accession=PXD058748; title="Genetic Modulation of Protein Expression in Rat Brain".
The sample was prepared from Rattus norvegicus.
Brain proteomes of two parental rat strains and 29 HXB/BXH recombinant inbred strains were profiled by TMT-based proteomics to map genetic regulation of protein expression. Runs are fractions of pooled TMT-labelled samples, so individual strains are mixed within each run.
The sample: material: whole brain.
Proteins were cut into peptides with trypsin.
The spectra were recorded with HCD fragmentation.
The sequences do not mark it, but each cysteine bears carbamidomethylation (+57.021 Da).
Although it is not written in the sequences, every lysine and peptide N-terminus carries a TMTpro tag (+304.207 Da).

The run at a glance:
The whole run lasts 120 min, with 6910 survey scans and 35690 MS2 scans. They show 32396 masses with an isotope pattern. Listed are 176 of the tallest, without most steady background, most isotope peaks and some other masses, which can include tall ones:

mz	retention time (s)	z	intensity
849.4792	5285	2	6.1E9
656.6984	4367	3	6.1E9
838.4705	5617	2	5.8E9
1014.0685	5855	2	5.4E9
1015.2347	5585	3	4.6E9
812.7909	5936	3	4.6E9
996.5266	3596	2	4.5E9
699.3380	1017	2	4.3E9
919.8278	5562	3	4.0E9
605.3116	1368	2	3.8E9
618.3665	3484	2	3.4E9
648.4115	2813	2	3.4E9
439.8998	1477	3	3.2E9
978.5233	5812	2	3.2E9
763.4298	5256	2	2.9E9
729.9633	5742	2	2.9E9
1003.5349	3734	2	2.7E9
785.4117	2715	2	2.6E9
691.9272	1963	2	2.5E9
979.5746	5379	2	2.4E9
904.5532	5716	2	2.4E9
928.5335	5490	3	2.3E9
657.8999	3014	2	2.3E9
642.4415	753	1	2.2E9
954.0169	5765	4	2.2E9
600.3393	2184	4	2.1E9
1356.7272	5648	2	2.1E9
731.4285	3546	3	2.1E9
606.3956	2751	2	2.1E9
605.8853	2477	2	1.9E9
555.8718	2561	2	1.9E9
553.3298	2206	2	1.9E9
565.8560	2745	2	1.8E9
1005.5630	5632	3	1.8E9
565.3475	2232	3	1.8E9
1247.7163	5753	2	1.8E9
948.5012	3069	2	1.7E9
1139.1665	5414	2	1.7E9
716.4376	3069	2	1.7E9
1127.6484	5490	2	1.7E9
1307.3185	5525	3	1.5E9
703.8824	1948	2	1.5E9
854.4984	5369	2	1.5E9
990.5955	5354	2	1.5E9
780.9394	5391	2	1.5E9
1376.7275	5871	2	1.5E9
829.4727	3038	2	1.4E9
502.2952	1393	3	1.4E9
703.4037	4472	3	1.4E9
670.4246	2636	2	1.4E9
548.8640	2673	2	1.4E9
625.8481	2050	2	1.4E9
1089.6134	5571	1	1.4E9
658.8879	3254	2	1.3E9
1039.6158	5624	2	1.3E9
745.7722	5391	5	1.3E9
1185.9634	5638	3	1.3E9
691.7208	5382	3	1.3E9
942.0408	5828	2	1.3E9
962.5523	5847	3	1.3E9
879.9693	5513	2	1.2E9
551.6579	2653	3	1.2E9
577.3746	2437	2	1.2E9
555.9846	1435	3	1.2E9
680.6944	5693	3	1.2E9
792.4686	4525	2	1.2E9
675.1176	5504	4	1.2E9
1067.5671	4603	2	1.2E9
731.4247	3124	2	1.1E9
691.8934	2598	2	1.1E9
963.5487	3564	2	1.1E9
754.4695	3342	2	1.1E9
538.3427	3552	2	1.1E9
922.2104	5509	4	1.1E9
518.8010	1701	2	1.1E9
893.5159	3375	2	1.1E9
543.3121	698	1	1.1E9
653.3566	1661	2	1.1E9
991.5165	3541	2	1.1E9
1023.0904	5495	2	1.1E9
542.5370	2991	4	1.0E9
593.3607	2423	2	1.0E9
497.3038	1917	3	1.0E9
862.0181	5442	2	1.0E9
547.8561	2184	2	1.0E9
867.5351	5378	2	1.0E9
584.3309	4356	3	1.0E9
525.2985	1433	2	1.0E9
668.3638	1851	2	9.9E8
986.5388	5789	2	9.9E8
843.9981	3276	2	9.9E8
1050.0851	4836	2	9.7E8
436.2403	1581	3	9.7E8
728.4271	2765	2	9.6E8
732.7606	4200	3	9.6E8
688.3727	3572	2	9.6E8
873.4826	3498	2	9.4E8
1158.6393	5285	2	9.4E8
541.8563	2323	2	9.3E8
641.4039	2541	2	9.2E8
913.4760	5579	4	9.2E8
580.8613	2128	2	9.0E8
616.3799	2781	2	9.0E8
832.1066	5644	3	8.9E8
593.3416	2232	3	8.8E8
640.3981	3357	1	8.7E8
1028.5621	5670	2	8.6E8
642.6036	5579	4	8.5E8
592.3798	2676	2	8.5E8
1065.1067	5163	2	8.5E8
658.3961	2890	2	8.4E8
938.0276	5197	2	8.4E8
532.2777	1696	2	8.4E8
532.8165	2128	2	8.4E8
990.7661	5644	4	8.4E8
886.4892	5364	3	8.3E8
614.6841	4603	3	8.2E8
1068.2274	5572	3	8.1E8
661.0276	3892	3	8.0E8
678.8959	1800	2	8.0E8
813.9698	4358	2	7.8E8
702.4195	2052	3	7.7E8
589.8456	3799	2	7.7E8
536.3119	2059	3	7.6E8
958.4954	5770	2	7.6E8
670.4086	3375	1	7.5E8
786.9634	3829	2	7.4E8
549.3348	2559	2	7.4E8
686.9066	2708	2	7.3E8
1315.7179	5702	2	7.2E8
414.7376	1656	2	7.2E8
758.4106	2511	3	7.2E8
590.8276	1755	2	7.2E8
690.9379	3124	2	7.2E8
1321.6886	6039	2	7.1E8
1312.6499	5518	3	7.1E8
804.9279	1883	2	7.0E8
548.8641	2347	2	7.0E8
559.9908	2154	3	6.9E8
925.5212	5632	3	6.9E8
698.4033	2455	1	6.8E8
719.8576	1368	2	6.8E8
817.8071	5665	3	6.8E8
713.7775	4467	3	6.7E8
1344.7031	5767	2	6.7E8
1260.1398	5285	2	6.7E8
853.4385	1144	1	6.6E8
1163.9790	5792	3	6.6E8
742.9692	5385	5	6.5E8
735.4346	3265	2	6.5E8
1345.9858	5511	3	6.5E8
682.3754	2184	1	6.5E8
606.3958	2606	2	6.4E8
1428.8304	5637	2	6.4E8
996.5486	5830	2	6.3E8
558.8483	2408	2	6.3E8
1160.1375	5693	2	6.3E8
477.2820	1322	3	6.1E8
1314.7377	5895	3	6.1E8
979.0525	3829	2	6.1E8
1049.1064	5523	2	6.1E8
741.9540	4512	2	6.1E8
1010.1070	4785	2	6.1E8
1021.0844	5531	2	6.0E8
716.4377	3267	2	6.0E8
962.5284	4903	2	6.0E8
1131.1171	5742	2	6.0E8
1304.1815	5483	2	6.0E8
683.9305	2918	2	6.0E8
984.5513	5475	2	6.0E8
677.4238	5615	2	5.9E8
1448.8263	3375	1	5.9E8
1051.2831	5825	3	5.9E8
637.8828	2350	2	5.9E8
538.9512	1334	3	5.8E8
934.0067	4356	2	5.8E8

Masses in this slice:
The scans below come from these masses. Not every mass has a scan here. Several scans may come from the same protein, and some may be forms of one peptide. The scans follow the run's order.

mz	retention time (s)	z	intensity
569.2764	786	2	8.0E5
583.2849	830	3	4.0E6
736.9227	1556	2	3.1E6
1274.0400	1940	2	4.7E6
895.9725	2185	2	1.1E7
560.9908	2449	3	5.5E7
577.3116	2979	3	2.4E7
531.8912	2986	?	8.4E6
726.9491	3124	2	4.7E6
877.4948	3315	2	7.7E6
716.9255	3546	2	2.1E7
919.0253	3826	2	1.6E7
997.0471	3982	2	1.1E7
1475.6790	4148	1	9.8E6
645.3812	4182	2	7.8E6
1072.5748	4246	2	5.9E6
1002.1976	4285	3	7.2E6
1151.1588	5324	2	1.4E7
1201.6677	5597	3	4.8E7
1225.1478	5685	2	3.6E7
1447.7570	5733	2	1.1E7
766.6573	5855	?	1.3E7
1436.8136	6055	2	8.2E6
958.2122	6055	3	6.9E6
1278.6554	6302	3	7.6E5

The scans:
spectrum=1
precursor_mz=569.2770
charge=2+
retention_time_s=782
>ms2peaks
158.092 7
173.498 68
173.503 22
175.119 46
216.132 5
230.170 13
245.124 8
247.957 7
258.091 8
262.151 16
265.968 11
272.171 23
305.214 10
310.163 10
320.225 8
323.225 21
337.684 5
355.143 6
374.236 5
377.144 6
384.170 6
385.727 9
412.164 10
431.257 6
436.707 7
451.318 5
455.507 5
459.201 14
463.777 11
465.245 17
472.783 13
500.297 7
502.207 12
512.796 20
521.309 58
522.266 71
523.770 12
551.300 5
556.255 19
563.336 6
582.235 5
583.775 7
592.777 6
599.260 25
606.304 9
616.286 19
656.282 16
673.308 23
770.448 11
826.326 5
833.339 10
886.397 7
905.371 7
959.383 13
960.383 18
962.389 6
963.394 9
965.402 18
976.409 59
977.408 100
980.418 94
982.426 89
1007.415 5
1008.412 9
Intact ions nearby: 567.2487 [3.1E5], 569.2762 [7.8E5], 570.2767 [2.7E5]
Marked peaks:
| m/z | ion |
|---|---|
| 175.12 | y1 +R |
| 262.15 | y2 +S |
| 616.29 | y5 +PPC |
| 673.31 | y6 +G |
| 465.25 | b1 +C |
| 522.27 | b2 +G |
| 158.09 | y1-NH3 |
| 245.12 | y2-NH3 |
| 502.21 | y4-NH3 |
| 599.26 | y5-NH3 |
| 656.28 | y6-NH3 |
| 355.14 | int. PPC |
| 412.16 | int. GPPC |
| 305.21 | whole tag |
Proposed peptides: {"CGPPCSR": "55%", "something unlisted": "45%"}
Protein: Aquaporin-4 (Aqp4, P47863), if the peptide is right

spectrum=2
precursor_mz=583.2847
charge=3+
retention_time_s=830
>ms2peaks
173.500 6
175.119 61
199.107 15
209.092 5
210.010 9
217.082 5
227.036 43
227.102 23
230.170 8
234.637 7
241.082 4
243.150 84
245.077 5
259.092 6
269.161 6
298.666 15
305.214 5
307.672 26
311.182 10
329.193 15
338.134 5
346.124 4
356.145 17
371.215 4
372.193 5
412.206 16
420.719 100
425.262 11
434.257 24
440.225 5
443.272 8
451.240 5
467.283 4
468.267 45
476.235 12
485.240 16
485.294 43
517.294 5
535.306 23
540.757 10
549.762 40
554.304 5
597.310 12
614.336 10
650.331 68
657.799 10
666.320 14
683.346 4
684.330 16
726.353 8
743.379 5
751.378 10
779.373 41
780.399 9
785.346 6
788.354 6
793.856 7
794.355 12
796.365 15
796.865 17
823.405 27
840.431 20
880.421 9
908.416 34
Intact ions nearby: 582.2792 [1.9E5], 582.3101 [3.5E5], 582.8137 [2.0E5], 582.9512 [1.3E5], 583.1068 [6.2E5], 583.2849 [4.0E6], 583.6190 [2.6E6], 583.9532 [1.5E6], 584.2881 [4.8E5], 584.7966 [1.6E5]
Marked peaks:
| m/z | ion |
|---|---|
| 175.12 | y1 +R |
| 485.29 | y4 +PGR |
| 243.15 | y4++ |
| 614.34 | y5 +E |
| 307.67 | y5++ |
| 743.38 | y6 +E |
| 372.19 | y6++ |
| 840.43 | y7 +P |
| 420.72 | y7++ |
| 485.24 | y8++ +E |
| 549.76 | y9++ +E |
| 657.80 | y11++ +TD |
| 434.26 | b1 +E |
| 535.31 | b2 +T |
| 650.33 | b3 +D |
| 779.37 | b4 +E |
| 908.42 | b5 +E |
| 371.22 | y3-NH3 |
| 467.28 | y4-H2O |
| 468.27 | y4-NH3 |
| 234.64 | y4-NH3++ |
| 597.31 | y5-NH3 |
| 298.67 | y5-H2O++ |
| 726.35 | y6-NH3 |
| 823.41 | y7-NH3 |
| 412.21 | y7-NH3++ |
| 476.24 | y8-H2O++ |
| 540.76 | y9-H2O++ |
| 517.29 | b2-H2O |
| 751.38 | a4 |
| 880.42 | a5 |
| 199.11 | int. EP-CO |
| 209.09 | int. EP-H2O |
| 217.08 | int. TD |
| 227.10 | int. EP |
| 241.08 | int. EE-H2O |
| 245.08 | int. DE |
| 259.09 | int. EE |
| 311.18 | int. PGR |
| 338.13 | int. EEP-H2O |
| 346.12 | int. TDE |
| 356.15 | int. EEP |
| 440.23 | int. EPGR |
| 666.32 | int. PEEPGR |
| 305.21 | whole tag |
Proposed peptides: {"ETDEEPEEPGRR": "99%"}
Protein: Beta-secretase 1 (Bace1, P56819)

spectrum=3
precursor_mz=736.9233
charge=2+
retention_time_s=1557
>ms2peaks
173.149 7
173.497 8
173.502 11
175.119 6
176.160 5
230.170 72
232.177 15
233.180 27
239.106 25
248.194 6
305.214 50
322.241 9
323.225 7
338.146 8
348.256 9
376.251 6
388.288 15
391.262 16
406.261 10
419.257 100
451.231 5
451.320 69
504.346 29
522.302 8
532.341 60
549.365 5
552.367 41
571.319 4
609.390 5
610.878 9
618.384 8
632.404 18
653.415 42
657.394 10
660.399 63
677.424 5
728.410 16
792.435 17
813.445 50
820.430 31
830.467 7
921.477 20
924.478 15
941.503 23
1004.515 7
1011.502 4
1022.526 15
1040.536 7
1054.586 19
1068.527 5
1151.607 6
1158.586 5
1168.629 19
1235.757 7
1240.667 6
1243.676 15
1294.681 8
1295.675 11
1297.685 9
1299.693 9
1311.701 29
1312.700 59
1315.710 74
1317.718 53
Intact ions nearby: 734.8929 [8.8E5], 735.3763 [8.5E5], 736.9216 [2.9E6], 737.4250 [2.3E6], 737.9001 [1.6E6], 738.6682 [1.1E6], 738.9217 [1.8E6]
Marked peaks:
| m/z | ion |
|---|---|
| 451.32 | y1 +K |
| 552.37 | y2 +T |
| 653.42 | y3 +T |
| 813.45 | y4 +C |
| 941.50 | y5 +Q |
| 1054.59 | y6 +L |
| 419.26 | b1 +N |
| 532.34 | b2 +L |
| 660.40 | b3 +Q |
| 820.43 | b4 +C |
| 921.48 | b5 +T |
| 1022.53 | b6 +T |
| 924.48 | y5-NH3 |
| 1004.52 | b6-H2O |
| 391.26 | a1 |
| 504.35 | a2 |
| 632.40 | a3 |
| 792.44 | a4 |
| 728.41 | precursor-NH3++ |
| 305.21 | whole tag |
Proposed peptides: {"NLQCTTK": "99%"}
Protein: Pleckstrin homology domain interacting protein (Phip, F1M3B3)

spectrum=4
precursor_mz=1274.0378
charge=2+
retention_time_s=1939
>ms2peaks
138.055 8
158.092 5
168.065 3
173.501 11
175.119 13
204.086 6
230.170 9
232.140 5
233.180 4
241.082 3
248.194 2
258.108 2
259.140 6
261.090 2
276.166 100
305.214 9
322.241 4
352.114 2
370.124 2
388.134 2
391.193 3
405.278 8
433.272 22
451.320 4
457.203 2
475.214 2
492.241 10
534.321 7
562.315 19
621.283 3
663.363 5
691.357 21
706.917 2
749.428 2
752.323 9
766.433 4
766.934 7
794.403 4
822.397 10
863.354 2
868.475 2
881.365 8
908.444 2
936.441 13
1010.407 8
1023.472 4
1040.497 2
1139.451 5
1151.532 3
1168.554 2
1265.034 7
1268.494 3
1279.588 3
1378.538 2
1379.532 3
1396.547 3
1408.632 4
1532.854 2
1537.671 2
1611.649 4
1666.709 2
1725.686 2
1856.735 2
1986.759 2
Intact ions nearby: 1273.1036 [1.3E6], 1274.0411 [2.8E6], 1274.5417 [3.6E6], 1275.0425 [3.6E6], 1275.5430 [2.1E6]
Marked peaks:
| m/z | ion |
|---|---|
| 175.12 | y1 +R |
| 276.17 | y2 +T |
| 391.19 | y3 +D |
| 492.24 | y4 +T |
| 621.28 | y5 +E |
| 752.32 | y6 +M |
| 881.37 | y7 +E |
| 1010.41 | y8 +E |
| 1139.45 | y9 +E |
| 1268.49 | y10 +E |
| 1396.55 | y11 +Q |
| 1611.65 | y13 +SQ |
| 1725.69 | y14 +N |
| 863.35 | y14++ |
| 1856.74 | y15 +M |
| 433.27 | b1 +Q |
| 562.32 | b2 +E |
| 691.36 | b3 +E |
| 822.40 | b4 +M |
| 936.44 | b5 +N |
| 1023.47 | b6 +S |
| 1151.53 | b7 +Q |
| 1279.59 | b8 +Q |
| 1408.63 | b9 +E |
| 1537.67 | b10 +E |
| 1666.71 | b11 +E |
| 158.09 | y1-NH3 |
| 259.14 | y2-NH3 |
| 475.21 | y4-NH3 |
| 1378.54 | y11-H2O |
| 1379.53 | y11-NH3 |
| 405.28 | a1 |
| 534.32 | a2 |
| 663.36 | a3 |
| 794.40 | a4 |
| 908.44 | a5 |
| 1265.03 | precursor-H2O++ |
| 258.11 | int. QE |
| 261.09 | int. EM |
| 370.12 | int. EEE-H2O |
| 388.13 | int. EEE |
| 305.21 | whole tag |
Proposed peptides: {"QEEMNSQQEEEEMETDTR": "99%"}
Protein: Splicing factor 3b, subunit 2 (Predicted), isoform CRA_a (Sf3b2, A6HZ38)

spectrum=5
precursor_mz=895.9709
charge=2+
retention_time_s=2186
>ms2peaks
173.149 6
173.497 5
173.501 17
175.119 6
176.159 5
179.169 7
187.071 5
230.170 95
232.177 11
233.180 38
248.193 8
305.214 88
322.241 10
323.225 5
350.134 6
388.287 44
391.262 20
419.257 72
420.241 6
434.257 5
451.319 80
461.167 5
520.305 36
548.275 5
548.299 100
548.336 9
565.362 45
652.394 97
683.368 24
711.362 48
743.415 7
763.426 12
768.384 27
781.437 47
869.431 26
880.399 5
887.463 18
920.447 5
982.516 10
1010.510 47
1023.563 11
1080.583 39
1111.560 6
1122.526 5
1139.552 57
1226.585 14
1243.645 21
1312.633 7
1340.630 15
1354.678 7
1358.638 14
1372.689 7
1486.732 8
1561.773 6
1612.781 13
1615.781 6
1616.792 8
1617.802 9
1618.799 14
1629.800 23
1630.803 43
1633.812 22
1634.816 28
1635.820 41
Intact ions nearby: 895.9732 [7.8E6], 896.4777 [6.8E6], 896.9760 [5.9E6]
Marked peaks:
| m/z | ion |
|---|---|
| 451.32 | y1 +K |
| 565.36 | y2 +N |
| 652.39 | y3 +S |
| 781.44 | y4 +E |
| 1023.56 | y6 +EL |
| 1080.58 | y7 +G |
| 1243.65 | y8 +Y |
| 1372.69 | y9 +E |
| 419.26 | b1 +N |
| 548.30 | b2 +E |
| 711.36 | b3 +Y |
| 768.38 | b4 +G |
| 1010.51 | b6 +EL |
| 1139.55 | b7 +E |
| 1226.59 | b8 +S |
| 1340.63 | b9 +N |
| 548.34 | y2-NH3 |
| 763.43 | y4-H2O |
| 1354.68 | y9-H2O |
| 880.40 | b5-NH3 |
| 1122.53 | b7-NH3 |
| 391.26 | a1 |
| 520.31 | a2 |
| 683.37 | a3 |
| 982.52 | a6 |
| 1111.56 | a7 |
| 1312.63 | a9 |
| 887.46 | precursor-NH3++ |
| 187.07 | int. GE |
| 350.13 | int. EYG |
| 305.21 | whole tag |
Proposed peptides: {"NEYGELESNK": "99%"}
Protein: Protein-glutamine gamma-glutamyltransferase 2 (Tgm2, Q9WVJ6)

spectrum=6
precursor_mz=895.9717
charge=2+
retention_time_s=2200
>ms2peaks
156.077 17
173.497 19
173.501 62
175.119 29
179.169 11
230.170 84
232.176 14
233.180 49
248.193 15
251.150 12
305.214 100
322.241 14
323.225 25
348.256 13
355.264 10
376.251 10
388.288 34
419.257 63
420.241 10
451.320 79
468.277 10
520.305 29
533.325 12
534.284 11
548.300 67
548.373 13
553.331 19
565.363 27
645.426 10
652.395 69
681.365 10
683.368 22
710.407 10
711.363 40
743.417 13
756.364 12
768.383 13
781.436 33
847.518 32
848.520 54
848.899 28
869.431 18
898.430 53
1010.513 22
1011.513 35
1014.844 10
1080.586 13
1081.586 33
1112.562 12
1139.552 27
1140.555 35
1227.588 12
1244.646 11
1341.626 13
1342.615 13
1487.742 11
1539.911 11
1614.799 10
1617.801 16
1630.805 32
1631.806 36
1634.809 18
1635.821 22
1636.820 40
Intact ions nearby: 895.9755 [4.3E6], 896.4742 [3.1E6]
The same precursor as scan 5 and at about the same time. Recurring here: that scan's b4, b6, b7, y1, y2, y3, y4 and y7.
Marked peaks:
| m/z | ion |
|---|---|
| 451.32 | y1 +K |
| 565.36 | y2 +N |
| 652.40 | y3 +S |
| 781.44 | y4 +E |
| 1080.59 | y7 +GEL |
| 419.26 | b1 +N |
| 548.30 | b2 +E |
| 711.36 | b3 +Y |
| 768.38 | b4 +G |
| 1010.51 | b6 +EL |
| 1139.55 | b7 +E |
| 520.31 | a2 |
| 683.37 | a3 |
| 305.21 | whole tag |
| 1140.56 | b7 M+1 |
Proposed peptides: {"NEYGELESNK": "99%"}
Protein: Protein-glutamine gamma-glutamyltransferase 2 (Tgm2, Q9WVJ6)

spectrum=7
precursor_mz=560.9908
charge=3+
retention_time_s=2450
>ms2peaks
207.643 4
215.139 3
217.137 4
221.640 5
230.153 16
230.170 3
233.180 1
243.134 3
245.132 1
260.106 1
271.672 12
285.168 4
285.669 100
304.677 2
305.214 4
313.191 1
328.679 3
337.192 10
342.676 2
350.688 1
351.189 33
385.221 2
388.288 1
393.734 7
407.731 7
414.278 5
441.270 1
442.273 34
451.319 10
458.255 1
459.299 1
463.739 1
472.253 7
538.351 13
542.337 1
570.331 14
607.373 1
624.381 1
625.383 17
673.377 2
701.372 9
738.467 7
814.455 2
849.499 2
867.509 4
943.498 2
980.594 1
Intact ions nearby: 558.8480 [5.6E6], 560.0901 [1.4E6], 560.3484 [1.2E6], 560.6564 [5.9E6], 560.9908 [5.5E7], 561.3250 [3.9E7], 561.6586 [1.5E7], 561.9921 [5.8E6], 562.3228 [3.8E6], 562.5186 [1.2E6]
Marked peaks:
| m/z | ion |
|---|---|
| 451.32 | y1 +K |
| 738.47 | y3 +MR |
| 867.51 | y4 +E |
| 980.59 | y5 +L |
| 442.27 | b1 +H |
| 221.64 | b1++ |
| 570.33 | b2 +Q |
| 285.67 | b2++ |
| 701.37 | b3 +M |
| 351.19 | b3++ |
| 814.46 | b4 +L |
| 407.73 | b4++ |
| 943.50 | b5 +E |
| 472.25 | b5++ |
| 849.50 | y4-H2O |
| 342.68 | b3-NH3++ |
| 463.74 | b5-NH3++ |
| 414.28 | a1 |
| 542.34 | a2 |
| 673.38 | a3 |
| 215.14 | int. LE-CO |
| 217.14 | int. ML-CO |
| 243.13 | int. LE |
| 245.13 | int. ML |
| 260.11 | int. QM |
| 305.21 | whole tag |
Proposed peptides: {"HQMLEMRK": "95%"}
Protein: Protein MCM10 homolog (Mcm10, D3Z8C4)

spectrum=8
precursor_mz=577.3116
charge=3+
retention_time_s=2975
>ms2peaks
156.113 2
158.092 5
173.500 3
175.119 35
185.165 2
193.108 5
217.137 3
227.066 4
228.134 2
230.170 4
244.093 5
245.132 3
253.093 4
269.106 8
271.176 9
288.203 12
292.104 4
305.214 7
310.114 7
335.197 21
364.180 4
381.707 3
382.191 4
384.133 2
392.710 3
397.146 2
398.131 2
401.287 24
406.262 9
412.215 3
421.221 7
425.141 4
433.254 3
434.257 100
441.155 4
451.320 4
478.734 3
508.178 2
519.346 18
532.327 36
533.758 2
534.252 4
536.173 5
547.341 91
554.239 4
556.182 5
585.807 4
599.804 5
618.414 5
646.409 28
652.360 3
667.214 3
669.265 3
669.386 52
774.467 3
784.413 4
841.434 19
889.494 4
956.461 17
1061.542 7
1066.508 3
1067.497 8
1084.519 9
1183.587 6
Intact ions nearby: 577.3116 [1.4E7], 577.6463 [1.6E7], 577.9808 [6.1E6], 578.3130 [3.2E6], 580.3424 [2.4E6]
Marked peaks:
| m/z | ion |
|---|---|
| 175.12 | y1 +R |
| 288.20 | y2 +I |
| 401.29 | y3 +I |
| 532.33 | y4 +M |
| 669.39 | y5 +H |
| 335.20 | y5++ |
| 784.41 | y6 +D |
| 392.71 | y6++ |
| 841.43 | y7 +G |
| 421.22 | y7++ |
| 956.46 | y8 +D |
| 478.73 | y8++ |
| 1084.52 | y9 +Q |
| 1183.59 | y10 +V |
| 434.26 | b1 +E |
| 547.34 | b2 +I |
| 646.41 | b3 +V |
| 774.47 | b4 +Q |
| 889.49 | b5 +D |
| 1061.54 | b7 +GD |
| 599.80 | b8++ +H |
| 158.09 | y1-NH3 |
| 271.18 | y2-NH3 |
| 652.36 | y5-NH3 |
| 412.22 | y7-H2O++ |
| 1066.51 | y9-H2O |
| 1067.50 | y9-NH3 |
| 533.76 | y9-H2O++ |
| 534.25 | y9-NH3++ |
| 406.26 | a1 |
| 519.35 | a2 |
| 618.41 | a3 |
| 217.14 | int. MI-CO |
| 228.13 | int. VQ |
| 244.09 | int. QD |
| 245.13 | int. MI |
| 253.09 | int. DH |
| 269.11 | int. HM |
| 310.11 | int. GDH |
| 382.19 | int. HMI |
| 384.13 | int. DHM |
| 425.14 | int. DGDH |
| 441.16 | int. GDHM |
| 305.21 | whole tag |
Proposed peptides: {"EIVQDGDHMIIR": "99%"}
Protein: Retinol-binding protein 1 (Rbp1, P02696)

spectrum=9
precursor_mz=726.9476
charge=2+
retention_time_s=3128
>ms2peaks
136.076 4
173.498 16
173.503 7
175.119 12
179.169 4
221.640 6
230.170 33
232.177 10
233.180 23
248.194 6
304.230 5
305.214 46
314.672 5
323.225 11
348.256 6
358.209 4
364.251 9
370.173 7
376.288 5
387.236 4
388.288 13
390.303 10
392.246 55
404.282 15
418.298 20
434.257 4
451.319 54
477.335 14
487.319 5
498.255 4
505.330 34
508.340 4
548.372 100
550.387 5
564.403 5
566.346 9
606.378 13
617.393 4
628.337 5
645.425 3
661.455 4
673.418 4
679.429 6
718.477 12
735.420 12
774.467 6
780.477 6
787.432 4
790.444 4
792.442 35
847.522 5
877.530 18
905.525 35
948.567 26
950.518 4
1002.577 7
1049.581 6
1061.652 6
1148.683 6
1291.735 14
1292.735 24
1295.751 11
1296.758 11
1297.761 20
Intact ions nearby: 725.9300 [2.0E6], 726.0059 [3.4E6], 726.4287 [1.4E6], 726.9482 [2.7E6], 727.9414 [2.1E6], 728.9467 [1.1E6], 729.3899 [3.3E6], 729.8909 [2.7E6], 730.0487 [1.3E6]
Marked peaks:
| m/z | ion |
|---|---|
| 451.32 | y1 +K |
| 679.43 | y3 +VE |
| 780.48 | y4 +T |
| 877.53 | y5 +P |
| 948.57 | y6 +A |
| 1061.65 | y7 +I |
| 392.25 | b1 +S |
| 505.33 | b2 +I |
| 673.42 | b4 +AP |
| 774.47 | b5 +T |
| 1002.58 | b7 +VE |
| 487.32 | b2-H2O |
| 364.25 | a1 |
| 477.34 | a2 |
| 548.37 | a3 |
| 645.43 | a4 |
| 305.21 | whole tag |
Proposed peptides: {"SIAPTVEK": "85%", "something unlisted": "15%"}
Protein: Uncharacterized protein C12orf50 homolog (Q6AYU0)

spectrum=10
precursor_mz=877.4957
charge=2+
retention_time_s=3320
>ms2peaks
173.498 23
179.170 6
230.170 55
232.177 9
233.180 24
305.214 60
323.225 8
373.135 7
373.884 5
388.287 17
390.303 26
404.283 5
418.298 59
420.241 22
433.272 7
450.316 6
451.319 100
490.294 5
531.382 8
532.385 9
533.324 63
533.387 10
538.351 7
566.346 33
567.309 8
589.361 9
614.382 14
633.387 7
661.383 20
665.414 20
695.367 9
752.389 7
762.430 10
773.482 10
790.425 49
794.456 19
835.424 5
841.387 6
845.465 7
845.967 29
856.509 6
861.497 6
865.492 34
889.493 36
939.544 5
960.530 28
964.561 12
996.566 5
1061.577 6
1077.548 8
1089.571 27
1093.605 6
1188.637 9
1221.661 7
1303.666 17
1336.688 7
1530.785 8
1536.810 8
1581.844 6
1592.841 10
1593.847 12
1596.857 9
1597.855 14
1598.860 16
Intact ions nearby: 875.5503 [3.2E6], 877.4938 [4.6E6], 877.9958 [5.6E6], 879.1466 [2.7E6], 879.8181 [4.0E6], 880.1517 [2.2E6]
Marked peaks:
| m/z | ion |
|---|---|
| 451.32 | y1 +K |
| 566.35 | y2 +D |
| 665.41 | y3 +V |
| 794.46 | y4 +E |
| 865.49 | y5 +A |
| 964.56 | y6 +V |
| 1093.61 | y7 +E |
| 1221.66 | y8 +Q |
| 1336.69 | y9 +D |
| 418.30 | b1 +L |
| 533.32 | b2 +D |
| 661.38 | b3 +Q |
| 790.43 | b4 +E |
| 889.49 | b5 +V |
| 960.53 | b6 +A |
| 1089.57 | b7 +E |
| 1188.64 | b8 +V |
| 1303.67 | b9 +D |
| 390.30 | a1 |
| 633.39 | a3 |
| 762.43 | a4 |
| 861.50 | a5 |
| 1061.58 | a7 |
| 373.14 | int. DQE |
| 305.21 | whole tag |
Proposed peptides: {"LDQEVAEVDK": "99%"}
Protein: Tumor susceptibility gene 101 protein (Tsg101, Q6IRE4)

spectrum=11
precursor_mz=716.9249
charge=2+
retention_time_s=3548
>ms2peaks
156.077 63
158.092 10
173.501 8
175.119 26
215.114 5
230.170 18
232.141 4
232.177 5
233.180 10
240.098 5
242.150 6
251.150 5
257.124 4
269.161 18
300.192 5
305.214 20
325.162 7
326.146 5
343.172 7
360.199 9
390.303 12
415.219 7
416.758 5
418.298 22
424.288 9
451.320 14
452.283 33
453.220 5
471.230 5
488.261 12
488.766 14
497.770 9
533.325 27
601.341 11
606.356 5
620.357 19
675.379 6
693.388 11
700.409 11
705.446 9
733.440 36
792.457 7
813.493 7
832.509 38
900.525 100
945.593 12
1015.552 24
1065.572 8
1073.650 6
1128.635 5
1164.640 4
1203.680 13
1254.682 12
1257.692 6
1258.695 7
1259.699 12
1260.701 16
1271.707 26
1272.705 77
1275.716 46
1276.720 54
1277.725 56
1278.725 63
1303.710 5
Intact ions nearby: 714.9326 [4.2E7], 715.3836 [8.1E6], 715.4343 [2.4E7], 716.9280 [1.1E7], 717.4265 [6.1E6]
Marked peaks:
| m/z | ion |
|---|---|
| 175.12 | y1 +R |
| 232.14 | y2 +G |
| 360.20 | y3 +Q |
| 488.26 | y4 +Q |
| 601.34 | y5 +I |
| 700.41 | y6 +V |
| 813.49 | y7 +I |
| 900.53 | y8 +S |
| 1015.55 | y9 +D |
| 418.30 | b1 +L |
| 533.33 | b2 +D |
| 620.36 | b3 +S |
| 733.44 | b4 +I |
| 832.51 | b5 +V |
| 945.59 | b6 +I |
| 1073.65 | b7 +Q |
| 158.09 | y1-NH3 |
| 215.11 | y2-NH3 |
| 343.17 | y3-NH3 |
| 471.23 | y4-NH3 |
| 390.30 | a1 |
| 705.45 | a4 |
| 300.19 | int. SIV |
| 415.22 | int. DSIV |
| 305.21 | whole tag |
Proposed peptides: {"LDSIVIQQGR": "99%"}
Protein: SWI/SNF related, matrix associated, actin dependent regulator of chromatin, subfamily a, member 5 (Smarca5, A0A8I5ZQQ5)

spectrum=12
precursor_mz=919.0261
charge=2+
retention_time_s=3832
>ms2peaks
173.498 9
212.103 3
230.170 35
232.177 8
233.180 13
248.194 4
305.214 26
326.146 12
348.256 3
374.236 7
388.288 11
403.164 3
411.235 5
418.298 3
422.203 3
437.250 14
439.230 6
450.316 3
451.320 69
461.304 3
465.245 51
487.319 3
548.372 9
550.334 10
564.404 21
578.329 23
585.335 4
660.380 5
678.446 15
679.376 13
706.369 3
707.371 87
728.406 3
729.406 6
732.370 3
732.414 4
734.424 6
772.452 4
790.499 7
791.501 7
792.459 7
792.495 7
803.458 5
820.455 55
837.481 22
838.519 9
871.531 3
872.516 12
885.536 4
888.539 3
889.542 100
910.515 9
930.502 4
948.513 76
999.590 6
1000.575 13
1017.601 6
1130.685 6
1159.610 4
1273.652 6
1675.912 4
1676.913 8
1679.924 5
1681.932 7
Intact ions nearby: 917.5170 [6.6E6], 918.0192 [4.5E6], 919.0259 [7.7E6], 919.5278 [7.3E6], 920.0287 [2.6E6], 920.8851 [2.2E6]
Marked peaks:
| m/z | ion |
|---|---|
| 451.32 | y1 +K |
| 564.40 | y2 +L |
| 678.45 | y3 +N |
| 792.50 | y4 +N |
| 889.54 | y5 +P |
| 1017.60 | y6 +Q |
| 1130.69 | y7 +L |
| 465.25 | b1 +C |
| 578.33 | b2 +L |
| 707.37 | b3 +E |
| 820.46 | b4 +L |
| 948.51 | b5 +Q |
| 1159.61 | b7 +PN |
| 1273.65 | b8 +N |
| 872.52 | y5-NH3 |
| 1000.58 | y6-NH3 |
| 930.50 | b5-H2O |
| 437.25 | a1 |
| 550.33 | a2 |
| 679.38 | a3 |
| 792.46 | a4 |
| 910.52 | precursor-NH3++ |
| 212.10 | int. PN |
| 326.15 | int. PNN |
| 439.23 | int. PNNL |
| 305.21 | whole tag |
Proposed peptides: {"CLELQPNNLK": "99%"}
Protein: PEX5-related protein (Pex5l, Q925N3)

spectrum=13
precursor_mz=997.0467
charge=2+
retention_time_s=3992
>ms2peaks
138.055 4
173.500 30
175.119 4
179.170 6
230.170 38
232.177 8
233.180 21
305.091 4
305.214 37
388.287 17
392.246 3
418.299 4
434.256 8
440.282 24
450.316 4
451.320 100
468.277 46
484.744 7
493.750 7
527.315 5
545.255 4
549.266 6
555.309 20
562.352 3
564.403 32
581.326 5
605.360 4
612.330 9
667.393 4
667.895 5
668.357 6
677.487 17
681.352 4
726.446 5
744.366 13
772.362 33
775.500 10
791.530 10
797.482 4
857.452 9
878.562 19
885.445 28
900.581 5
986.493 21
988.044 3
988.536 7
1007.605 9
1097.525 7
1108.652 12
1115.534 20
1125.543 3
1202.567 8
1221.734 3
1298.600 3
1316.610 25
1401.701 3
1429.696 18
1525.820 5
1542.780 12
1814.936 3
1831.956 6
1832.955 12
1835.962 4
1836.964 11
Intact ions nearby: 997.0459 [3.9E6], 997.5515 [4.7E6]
Marked peaks:
| m/z | ion |
|---|---|
| 451.32 | y1 +K |
| 564.40 | y2 +I |
| 677.49 | y3 +L |
| 791.53 | y4 +N |
| 878.56 | y5 +S |
| 1007.61 | y6 +E |
| 1108.65 | y7 +T |
| 1221.73 | y8 +L |
| 1525.82 | y11 +SGC |
| 468.28 | b1 +Y |
| 555.31 | b2 +S |
| 612.33 | b3 +G |
| 772.36 | b4 +C |
| 885.45 | b5 +L |
| 986.49 | b6 +T |
| 1115.53 | b7 +E |
| 1202.57 | b8 +S |
| 1316.61 | b9 +N |
| 1429.70 | b10 +L |
| 1542.78 | b11 +I |
| 1097.53 | b7-H2O |
| 1298.60 | b9-H2O |
| 440.28 | a1 |
| 527.32 | a2 |
| 744.37 | a4 |
| 857.45 | a5 |
| 1401.70 | a10 |
| 988.04 | precursor-H2O++ |
| 988.54 | precursor-NH3++ |
| 305.09 | int. SGC |
| 305.21 | whole tag |
Proposed peptides: {"YSGCLTESNLIK": "99%"}
Protein: Protein-glutamine gamma-glutamyltransferase 2 (Tgm2, Q9WVJ6)

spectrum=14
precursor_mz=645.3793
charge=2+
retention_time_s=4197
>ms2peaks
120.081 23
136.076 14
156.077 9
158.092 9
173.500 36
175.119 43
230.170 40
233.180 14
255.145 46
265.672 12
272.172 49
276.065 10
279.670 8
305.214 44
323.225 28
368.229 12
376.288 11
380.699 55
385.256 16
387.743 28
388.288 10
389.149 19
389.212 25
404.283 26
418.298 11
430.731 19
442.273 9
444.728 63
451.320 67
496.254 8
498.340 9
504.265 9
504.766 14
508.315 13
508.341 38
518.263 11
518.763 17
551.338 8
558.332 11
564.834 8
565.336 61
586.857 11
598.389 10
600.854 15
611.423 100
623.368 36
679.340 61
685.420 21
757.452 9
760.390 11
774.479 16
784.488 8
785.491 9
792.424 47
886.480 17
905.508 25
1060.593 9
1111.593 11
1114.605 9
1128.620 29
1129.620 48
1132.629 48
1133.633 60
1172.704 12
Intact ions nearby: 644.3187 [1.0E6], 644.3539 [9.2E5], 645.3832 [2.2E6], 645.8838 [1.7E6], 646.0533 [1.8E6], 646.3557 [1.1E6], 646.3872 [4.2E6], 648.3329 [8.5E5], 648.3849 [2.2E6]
Marked peaks:
| m/z | ion |
|---|---|
| 175.12 | y1 +R |
| 272.17 | y2 +P |
| 385.26 | y3 +L |
| 498.34 | y4 +I |
| 611.42 | y5 +I |
| 886.48 | y7 +CD |
| 404.28 | b1 +V |
| 679.34 | b3 +CD |
| 792.42 | b4 +I |
| 905.51 | b5 +I |
| 158.09 | y1-NH3 |
| 255.15 | y2-NH3 |
| 368.23 | y3-NH3 |
| 376.29 | a1 |
| 389.15 | int. CDI |
| 305.21 | whole tag |
Proposed peptides: {"VCDIILPR": "99%"}
Protein: Pre-mRNA-splicing factor 38B (Prpf38a, D3ZGL5)

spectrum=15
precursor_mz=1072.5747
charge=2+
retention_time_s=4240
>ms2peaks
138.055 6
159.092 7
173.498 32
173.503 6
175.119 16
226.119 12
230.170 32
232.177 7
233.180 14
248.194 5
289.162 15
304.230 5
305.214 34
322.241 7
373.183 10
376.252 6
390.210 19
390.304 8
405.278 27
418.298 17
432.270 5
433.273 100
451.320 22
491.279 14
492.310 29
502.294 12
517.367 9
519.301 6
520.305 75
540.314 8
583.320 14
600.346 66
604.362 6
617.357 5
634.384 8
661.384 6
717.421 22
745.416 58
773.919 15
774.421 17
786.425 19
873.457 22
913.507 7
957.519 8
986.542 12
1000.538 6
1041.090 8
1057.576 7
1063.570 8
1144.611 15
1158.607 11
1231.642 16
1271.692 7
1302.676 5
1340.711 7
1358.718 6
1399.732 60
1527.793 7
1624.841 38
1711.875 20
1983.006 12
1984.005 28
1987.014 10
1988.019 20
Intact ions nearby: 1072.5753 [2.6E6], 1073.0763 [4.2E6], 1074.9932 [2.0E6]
Marked peaks:
| m/z | ion |
|---|---|
| 175.12 | y1 +R |
| 289.16 | y3 +GG |
| 390.21 | y4 +T |
| 600.35 | y6 +PI |
| 786.43 | y7 +W |
| 873.46 | y8 +S |
| 986.54 | y9 +L |
| 1057.58 | y10 +A |
| 1144.61 | y11 +S |
| 1231.64 | y12 +S |
| 1302.68 | y13 +A |
| 1399.73 | y14 +P |
| 1527.79 | y15 +Q |
| 1624.84 | y16 +P |
| 1711.88 | y17 +S |
| 433.27 | b1 +Q |
| 520.31 | b2 +S |
| 617.36 | b3 +P |
| 745.42 | b4 +Q |
| 913.51 | b6 +PA |
| 1000.54 | b7 +S |
| 1158.61 | b9 +SA |
| 1271.69 | b10 +L |
| 1358.72 | b11 +S |
| 373.18 | y4-NH3 |
| 583.32 | y6-NH3 |
| 502.29 | b2-H2O |
| 1340.71 | b11-H2O |
| 405.28 | a1 |
| 492.31 | a2 |
| 717.42 | a4 |
| 1063.57 | precursor-H2O++ |
| 226.12 | int. PQ |
| 159.09 | immonium W |
| 305.21 | whole tag |
Proposed peptides: {"QSPQPASSALSWPITGGR": "99%"}
Protein: Lethal(2) giant larvae protein homolog 1 (Llgl1, G3V6I1)

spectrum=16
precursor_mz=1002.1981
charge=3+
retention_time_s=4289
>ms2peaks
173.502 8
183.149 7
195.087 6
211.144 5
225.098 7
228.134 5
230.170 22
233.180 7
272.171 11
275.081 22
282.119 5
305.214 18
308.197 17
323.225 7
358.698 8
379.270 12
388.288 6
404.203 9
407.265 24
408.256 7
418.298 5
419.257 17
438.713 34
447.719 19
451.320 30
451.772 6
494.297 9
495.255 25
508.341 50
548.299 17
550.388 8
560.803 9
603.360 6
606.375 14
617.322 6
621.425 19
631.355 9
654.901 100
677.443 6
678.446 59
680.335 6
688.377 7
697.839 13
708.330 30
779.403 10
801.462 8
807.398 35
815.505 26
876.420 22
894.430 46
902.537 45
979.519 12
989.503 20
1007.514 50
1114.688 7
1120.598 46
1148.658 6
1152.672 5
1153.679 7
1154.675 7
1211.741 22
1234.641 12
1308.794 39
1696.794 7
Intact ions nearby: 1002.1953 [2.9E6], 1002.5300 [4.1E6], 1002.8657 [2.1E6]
Marked peaks:
| m/z | ion |
|---|---|
| 451.32 | y1 +K |
| 508.34 | y2 +G |
| 621.43 | y3 +I |
| 678.45 | y4 +G |
| 815.51 | y5 +H |
| 408.26 | y5++ |
| 902.54 | y6 +S |
| 451.77 | y6++ |
| 1114.69 | y8 +LV |
| 1211.74 | y9 +P |
| 606.38 | y9++ |
| 1308.79 | y10 +P |
| 654.90 | y10++ |
| 419.26 | b1 +N |
| 548.30 | b2 +E |
| 708.33 | b3 +C |
| 807.40 | b4 +V |
| 894.43 | b5 +S |
| 1007.51 | b6 +L |
| 1120.60 | b7 +I |
| 1234.64 | b8 +N |
| 1696.79 | b12 |
| 876.42 | b5-H2O |
| 989.50 | b6-H2O |
| 680.34 | a3 |
| 779.40 | a4 |
| 979.52 | a6 |
| 183.15 | int. PL-CO |
| 195.09 | int. HG |
| 211.14 | int. PL |
| 225.10 | int. SH |
| 228.13 | int. IN |
| 275.08 | int. NC |
| 282.12 | int. SHG |
| 308.20 | int. PPL |
| 407.27 | int. PPLV |
| 494.30 | int. PPLVS |
| 631.36 | int. PPLVSH |
| 305.21 | whole tag |
Proposed peptides: {"NECVSLINCSSQPPLVSHGIGK": "99%"}
Protein: Double-stranded RNA-binding protein Staufen homolog 1 (Stau1, Q66HP4)

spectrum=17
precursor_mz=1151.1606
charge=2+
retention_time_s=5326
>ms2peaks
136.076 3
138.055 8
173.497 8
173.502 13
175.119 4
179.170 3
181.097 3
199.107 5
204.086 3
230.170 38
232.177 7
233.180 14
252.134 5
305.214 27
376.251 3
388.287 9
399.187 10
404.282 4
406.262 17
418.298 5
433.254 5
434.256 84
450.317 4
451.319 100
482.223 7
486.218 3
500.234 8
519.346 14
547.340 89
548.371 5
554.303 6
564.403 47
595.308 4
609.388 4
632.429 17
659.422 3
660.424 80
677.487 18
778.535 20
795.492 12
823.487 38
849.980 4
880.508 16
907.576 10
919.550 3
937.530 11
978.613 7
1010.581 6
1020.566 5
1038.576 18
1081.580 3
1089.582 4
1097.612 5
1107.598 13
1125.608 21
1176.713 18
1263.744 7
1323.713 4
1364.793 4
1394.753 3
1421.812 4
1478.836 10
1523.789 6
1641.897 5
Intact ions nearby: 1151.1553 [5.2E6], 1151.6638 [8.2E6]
Marked peaks:
| m/z | ion |
|---|---|
| 451.32 | y1 +K |
| 564.40 | y2 +L |
| 677.49 | y3 +I |
| 778.54 | y4 +T |
| 907.58 | y5 +E |
| 978.61 | y6 +A |
| 1176.71 | y8 +PT |
| 1263.74 | y9 +S |
| 1364.79 | y10 +T |
| 1421.81 | y11 +G |
| 1478.84 | y12 +G |
| 1641.90 | y13 +Y |
| 434.26 | b1 +E |
| 547.34 | b2 +L |
| 660.42 | b3 +L |
| 823.49 | b4 +Y |
| 880.51 | b5 +G |
| 937.53 | b6 +G |
| 1038.58 | b7 +T |
| 1125.61 | b8 +S |
| 1323.71 | b10 +PT |
| 1394.75 | b11 +A |
| 1523.79 | b12 +E |
| 1020.57 | b7-H2O |
| 1107.60 | b8-H2O |
| 406.26 | a1 |
| 519.35 | a2 |
| 632.43 | a3 |
| 795.49 | a4 |
| 1010.58 | a7 |
| 1097.61 | a8 |
| 181.10 | int. PT-H2O |
| 199.11 | int. PT |
| 399.19 | int. PTAE |
| 500.23 | int. PTAET |
| 136.08 | immonium Y |
| 305.21 | whole tag |
Proposed peptides: {"ELLYGGTSPTAETILK": "99%"}
Protein: Double-stranded RNA-binding protein Staufen homolog 1 (Stau1, Q66HP4)

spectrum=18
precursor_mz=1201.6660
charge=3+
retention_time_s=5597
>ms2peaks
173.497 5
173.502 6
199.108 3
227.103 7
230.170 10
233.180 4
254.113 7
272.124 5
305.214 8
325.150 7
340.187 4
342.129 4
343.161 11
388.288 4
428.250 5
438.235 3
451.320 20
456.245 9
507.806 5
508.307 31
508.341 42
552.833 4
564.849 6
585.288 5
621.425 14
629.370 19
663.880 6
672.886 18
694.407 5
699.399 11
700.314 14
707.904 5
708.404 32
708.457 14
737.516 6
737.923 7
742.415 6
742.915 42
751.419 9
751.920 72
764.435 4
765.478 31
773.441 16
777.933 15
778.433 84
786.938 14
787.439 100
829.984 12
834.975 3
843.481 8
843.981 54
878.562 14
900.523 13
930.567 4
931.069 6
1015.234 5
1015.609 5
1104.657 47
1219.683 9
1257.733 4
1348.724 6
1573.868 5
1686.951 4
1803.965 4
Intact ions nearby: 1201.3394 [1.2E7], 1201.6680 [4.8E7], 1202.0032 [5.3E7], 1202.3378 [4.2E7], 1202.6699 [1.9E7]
Marked peaks:
| m/z | ion |
|---|---|
| 451.32 | y1 +K |
| 508.34 | y2 +G |
| 621.43 | y3 +L |
| 708.46 | y4 +S |
| 765.48 | y5 +G |
| 878.56 | y6 +L |
| 1104.66 | y8 +PE |
| 552.83 | y8++ |
| 1219.68 | y9 +D |
| 1348.72 | y10 +E |
| 1803.97 | y15 |
| 737.52 | b1 +K |
| 1015.61 | b3 +YD |
| 508.31 | b3++ |
| 564.85 | b4++ +L |
| 1257.73 | b5 +E |
| 629.37 | b5++ |
| 672.89 | b6++ +S |
| 708.40 | b7++ +A |
| 751.92 | b8++ +S |
| 1573.87 | b9 +A |
| 787.44 | b9++ |
| 1686.95 | b10 +I |
| 843.98 | b10++ |
| 900.52 | b11++ +L |
| 663.88 | b6-H2O++ |
| 699.40 | b7-H2O++ |
| 742.92 | b8-H2O++ |
| 778.43 | b9-H2O++ |
| 834.98 | b10-H2O++ |
| 199.11 | int. PE-CO |
| 227.10 | int. PE |
| 254.11 | int. PSS-H2O |
| 272.12 | int. PSS |
| 340.19 | int. PEL |
| 342.13 | int. EDP |
| 343.16 | int. PSSA |
| 456.25 | int. PSSAL |
| 585.29 | int. PSSALE |
| 305.21 | whole tag |
Proposed peptides: {"KYDLESASAILPSSALEDPELGSLGK": "99%"}
Protein: Rab11 family-interacting protein 5 (Rab11fip5, A0A0G2K1W1)

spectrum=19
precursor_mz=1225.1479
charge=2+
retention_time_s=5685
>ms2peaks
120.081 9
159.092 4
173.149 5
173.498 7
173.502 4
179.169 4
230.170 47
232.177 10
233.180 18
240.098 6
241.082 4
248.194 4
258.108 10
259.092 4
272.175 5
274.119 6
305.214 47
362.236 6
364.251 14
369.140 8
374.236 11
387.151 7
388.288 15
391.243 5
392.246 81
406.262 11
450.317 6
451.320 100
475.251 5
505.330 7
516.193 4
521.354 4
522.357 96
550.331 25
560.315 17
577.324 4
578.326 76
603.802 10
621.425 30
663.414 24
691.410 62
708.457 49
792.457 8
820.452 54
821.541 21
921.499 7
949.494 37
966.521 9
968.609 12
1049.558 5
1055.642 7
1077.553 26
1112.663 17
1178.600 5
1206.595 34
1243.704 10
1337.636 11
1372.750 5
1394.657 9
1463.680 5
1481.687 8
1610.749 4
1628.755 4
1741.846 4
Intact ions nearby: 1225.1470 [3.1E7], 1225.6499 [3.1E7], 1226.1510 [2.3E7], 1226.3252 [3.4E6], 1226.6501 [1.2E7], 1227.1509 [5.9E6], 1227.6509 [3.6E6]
Marked peaks:
| m/z | ion |
|---|---|
| 451.32 | y1 +K |
| 522.36 | y2 +A |
| 621.43 | y3 +V |
| 708.46 | y4 +S |
| 821.54 | y5 +L |
| 968.61 | y6 +F |
| 1055.64 | y7 +S |
| 1112.66 | y8 +G |
| 1243.70 | y9 +M |
| 1372.75 | y10 +E |
| 392.25 | b1 +S |
| 578.33 | b2 +W |
| 691.41 | b3 +I |
| 820.45 | b4 +E |
| 949.49 | b5 +E |
| 1077.55 | b6 +Q |
| 1206.60 | b7 +E |
| 1337.64 | b8 +M |
| 1394.66 | b9 +G |
| 1481.69 | b10 +S |
| 1628.76 | b11 +F |
| 1741.85 | b12 +L |
| 505.33 | y2-NH3 |
| 560.32 | b2-H2O |
| 1463.68 | b10-H2O |
| 1610.75 | b11-H2O |
| 364.25 | a1 |
| 550.33 | a2 |
| 663.41 | a3 |
| 792.46 | a4 |
| 921.50 | a5 |
| 1049.56 | a6 |
| 1178.60 | a7 |
| 240.10 | int. EQ-H2O |
| 241.08 | int. EE-H2O |
| 258.11 | int. EQ |
| 259.09 | int. EE |
| 369.14 | int. EEQ-H2O |
| 387.15 | int. EEQ |
| 516.19 | int. EEQE |
| 120.08 | immonium F |
| 159.09 | immonium W |
| 305.21 | whole tag |
Proposed peptides: {"SWIEEQEMGSFLSVAK": "99%"}
Protein: Cytosol aminopeptidase (Lap3, Q68FS4)

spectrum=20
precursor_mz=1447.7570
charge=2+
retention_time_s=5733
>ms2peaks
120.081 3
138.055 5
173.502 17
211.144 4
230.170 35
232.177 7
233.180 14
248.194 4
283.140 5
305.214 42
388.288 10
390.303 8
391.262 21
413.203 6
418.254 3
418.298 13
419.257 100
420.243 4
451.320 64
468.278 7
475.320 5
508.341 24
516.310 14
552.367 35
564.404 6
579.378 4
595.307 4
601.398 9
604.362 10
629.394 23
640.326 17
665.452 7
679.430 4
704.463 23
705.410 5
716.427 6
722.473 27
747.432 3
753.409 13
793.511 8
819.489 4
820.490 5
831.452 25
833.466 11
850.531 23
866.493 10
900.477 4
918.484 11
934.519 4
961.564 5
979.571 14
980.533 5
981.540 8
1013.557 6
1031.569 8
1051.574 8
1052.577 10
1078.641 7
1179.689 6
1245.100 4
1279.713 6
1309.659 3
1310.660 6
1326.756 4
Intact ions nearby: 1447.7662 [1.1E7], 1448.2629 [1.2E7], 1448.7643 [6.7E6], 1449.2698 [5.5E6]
Marked peaks:
| m/z | ion |
|---|---|
| 451.32 | y1 +K |
| 552.37 | y2 +T |
| 665.45 | y3 +L |
| 722.47 | y4 +G |
| 793.51 | y5 +A |
| 850.53 | y6 +G |
| 979.57 | y7 +E |
| 1078.64 | y8 +V |
| 1179.69 | y9 +T |
| 1326.76 | y10 +F |
| 419.26 | b1 +N |
| 516.31 | b2 +P |
| 629.39 | b3 +L |
| 716.43 | b4 +S |
| 831.45 | b5 +D |
| 918.48 | b6 +S |
| 1031.57 | b7 +L |
| 1309.66 | b9 +YD |
| 704.46 | y4-H2O |
| 961.56 | y7-H2O |
| 900.48 | b6-H2O |
| 1013.56 | b7-H2O |
| 391.26 | a1 |
| 601.40 | a3 |
| 211.14 | int. PL |
| 413.20 | int. PLSD |
| 120.08 | immonium F |
| 305.21 | whole tag |
Proposed peptides: {"NPLSDSLYDCVFTVEGAGLTK": "99%"}
Protein: Protein-glutamine gamma-glutamyltransferase 2 (Tgm2, Q9WVJ6)

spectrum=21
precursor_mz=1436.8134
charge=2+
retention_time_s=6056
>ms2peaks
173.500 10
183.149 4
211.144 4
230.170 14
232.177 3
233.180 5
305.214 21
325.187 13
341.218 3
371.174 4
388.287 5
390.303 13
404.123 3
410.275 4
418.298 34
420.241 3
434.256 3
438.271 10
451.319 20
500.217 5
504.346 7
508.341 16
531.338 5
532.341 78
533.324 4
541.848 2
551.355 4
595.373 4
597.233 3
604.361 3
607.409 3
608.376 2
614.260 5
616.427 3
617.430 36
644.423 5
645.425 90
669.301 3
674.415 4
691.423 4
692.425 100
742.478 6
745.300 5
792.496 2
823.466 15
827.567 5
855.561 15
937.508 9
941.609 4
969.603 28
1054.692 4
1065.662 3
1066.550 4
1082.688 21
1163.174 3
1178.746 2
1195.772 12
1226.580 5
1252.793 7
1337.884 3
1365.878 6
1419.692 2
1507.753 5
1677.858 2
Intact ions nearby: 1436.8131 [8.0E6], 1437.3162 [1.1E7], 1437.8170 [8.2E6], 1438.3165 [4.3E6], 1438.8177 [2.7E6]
Marked peaks:
| m/z | ion |
|---|---|
| 451.32 | y1 +K |
| 508.34 | y2 +G |
| 595.37 | y3 +S |
| 692.43 | y4 +P |
| 823.47 | y5 +M |
| 937.51 | y6 +N |
| 1066.55 | y7 +E |
| 1226.58 | y8 +C |
| 1507.75 | y11 +APL |
| 1677.86 | y13 +GL |
| 418.30 | b1 +L |
| 532.34 | b2 +N |
| 645.43 | b3 +L |
| 742.48 | b4 +P |
| 855.56 | b5 +I |
| 969.60 | b6 +N |
| 1082.69 | b7 +I |
| 1195.77 | b8 +I |
| 1252.79 | b9 +G |
| 1365.88 | b10 +L |
| 674.42 | y4-H2O |
| 1419.69 | y10-NH3 |
| 1065.66 | b7-NH3 |
| 1178.75 | b8-NH3 |
| 390.30 | a1 |
| 504.35 | a2 |
| 617.43 | a3 |
| 827.57 | a5 |
| 941.61 | a6 |
| 1054.69 | a7 |
| 1337.88 | a10 |
| 183.15 | int. LP-CO |
| 211.14 | int. LP |
| 325.19 | int. NLP |
| 341.22 | int. INI |
| 371.17 | int. PLC |
| 404.12 | int. CEN |
| 438.27 | int. NLPI |
| 500.22 | int. PLCE |
| 551.36 | int. PINII |
| 608.38 | int. PINIIG |
| 614.26 | int. PLCEN |
| 745.30 | int. PLCENM |
| 305.21 | whole tag |
Proposed peptides: {"LNLPINIIGLAPLCENMPSGK": "99%"}
Protein: Cytosol aminopeptidase (Lap3, Q68FS4)

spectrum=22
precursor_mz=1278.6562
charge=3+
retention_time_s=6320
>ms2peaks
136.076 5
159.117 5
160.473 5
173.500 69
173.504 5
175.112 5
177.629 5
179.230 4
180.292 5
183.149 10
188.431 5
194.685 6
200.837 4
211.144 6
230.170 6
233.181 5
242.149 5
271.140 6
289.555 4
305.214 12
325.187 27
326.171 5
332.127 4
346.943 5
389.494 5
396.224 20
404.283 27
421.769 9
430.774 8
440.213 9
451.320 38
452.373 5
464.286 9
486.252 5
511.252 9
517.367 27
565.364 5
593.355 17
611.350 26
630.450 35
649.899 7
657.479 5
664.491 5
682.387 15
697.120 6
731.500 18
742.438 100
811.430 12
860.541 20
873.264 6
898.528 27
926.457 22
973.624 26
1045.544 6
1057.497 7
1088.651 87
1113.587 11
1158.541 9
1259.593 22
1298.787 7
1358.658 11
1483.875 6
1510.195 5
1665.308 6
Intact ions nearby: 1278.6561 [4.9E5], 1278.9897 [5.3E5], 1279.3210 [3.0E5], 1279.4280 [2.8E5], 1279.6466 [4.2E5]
Marked peaks:
| m/z | ion |
|---|---|
| 451.32 | y1 +K |
| 611.35 | y2 +C |
| 682.39 | y3 +A |
| 811.43 | y4 +E |
| 926.46 | y5 +D |
| 1057.50 | y6 +M |
| 1158.54 | y7 +T |
| 1259.59 | y8 +T |
| 1358.66 | y9 +V |
| 404.28 | b1 +V |
| 517.37 | b2 +I |
| 630.45 | b3 +I |
| 731.50 | b4 +T |
| 860.54 | b5 +E |
| 973.62 | b6 +I |
| 1088.65 | b7 +D |
| 1298.79 | b9 +PI |
| 1483.88 | b11 +NA |
| 183.15 | int. PI-CO |
| 211.14 | int. PI |
| 242.15 | int. LQ |
| 271.14 | int. QAA |
| 325.19 | int. PIN |
| 326.17 | int. IDP |
| 332.13 | int. AME |
| 396.22 | int. PINA |
| 440.21 | int. DPIN |
| 136.08 | immonium Y |
| 305.21 | whole tag |
Proposed peptides: {"VIITEIDPINALQAAMEGYEVTTMDEACK": "99%"}
Protein: Adenosylhomocysteinase (Ahcy, P10760)

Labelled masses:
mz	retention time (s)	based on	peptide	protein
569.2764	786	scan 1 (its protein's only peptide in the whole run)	CGPPCSR (uncertain)	Aqp4, if the peptide is right (rests on one peptide)
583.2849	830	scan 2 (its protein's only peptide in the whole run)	ETDEEPEEPGRR	Bace1 (rests on one peptide)
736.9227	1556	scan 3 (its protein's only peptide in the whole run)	NLQCTTK	Phip (rests on one peptide)
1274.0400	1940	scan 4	QEEMNSQQEEEEMETDTR	Sf3b2
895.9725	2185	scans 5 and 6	NEYGELESNK	Tgm2
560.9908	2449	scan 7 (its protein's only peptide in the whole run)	HQMLEMRK	Mcm10 (rests on one peptide)
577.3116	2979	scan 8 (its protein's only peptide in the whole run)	EIVQDGDHMIIR	Rbp1 (rests on one peptide)
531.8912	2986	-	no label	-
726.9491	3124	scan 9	SIAPTVEK	Uncharacterized protein C12orf50 homolog (Q6AYU0)
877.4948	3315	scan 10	LDQEVAEVDK	Tsg101
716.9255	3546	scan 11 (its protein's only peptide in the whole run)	LDSIVIQQGR	Smarca5 (rests on one peptide)
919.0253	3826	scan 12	CLELQPNNLK	Pex5l
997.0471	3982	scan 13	YSGCLTESNLIK	Tgm2
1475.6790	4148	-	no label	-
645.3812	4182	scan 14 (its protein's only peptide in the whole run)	VCDIILPR	Prpf38a (rests on one peptide)
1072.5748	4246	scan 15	QSPQPASSALSWPITGGR	Llgl1
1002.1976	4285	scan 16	NECVSLINCSSQPPLVSHGIGK	Stau1
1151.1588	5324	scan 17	ELLYGGTSPTAETILK	Stau1
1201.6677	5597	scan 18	KYDLESASAILPSSALEDPELGSLGK	Rab11fip5
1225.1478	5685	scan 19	SWIEEQEMGSFLSVAK	Lap3
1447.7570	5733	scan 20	NPLSDSLYDCVFTVEGAGLTK	Tgm2
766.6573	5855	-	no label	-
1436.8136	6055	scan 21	LNLPINIIGLAPLCENMPSGK	Lap3
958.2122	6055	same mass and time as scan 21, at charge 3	LNLPINIIGLAPLCENMPSGK	Lap3
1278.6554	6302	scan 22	VIITEIDPINALQAAMEGYEVTTMDEACK	Ahcy

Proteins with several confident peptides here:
- Scans 5, 6, 13 and 20: 3 peptides of Protein-glutamine gamma-glutamyltransferase 2 (Tgm2, Q9WVJ6). These scans cover residues 318-327, 550-561 and 610-630 of its 686 residues.
- Scans 16 and 17: 2 peptides of Double-stranded RNA-binding protein Staufen homolog 1 (Stau1, Q66HP4). These scans cover residues 435-450 and 492-513 of its 554 residues.
- Scans 19 and 21: 2 peptides of Cytosol aminopeptidase (Lap3, Q68FS4). These scans cover residues 238-253 and 322-342 of its 519 residues.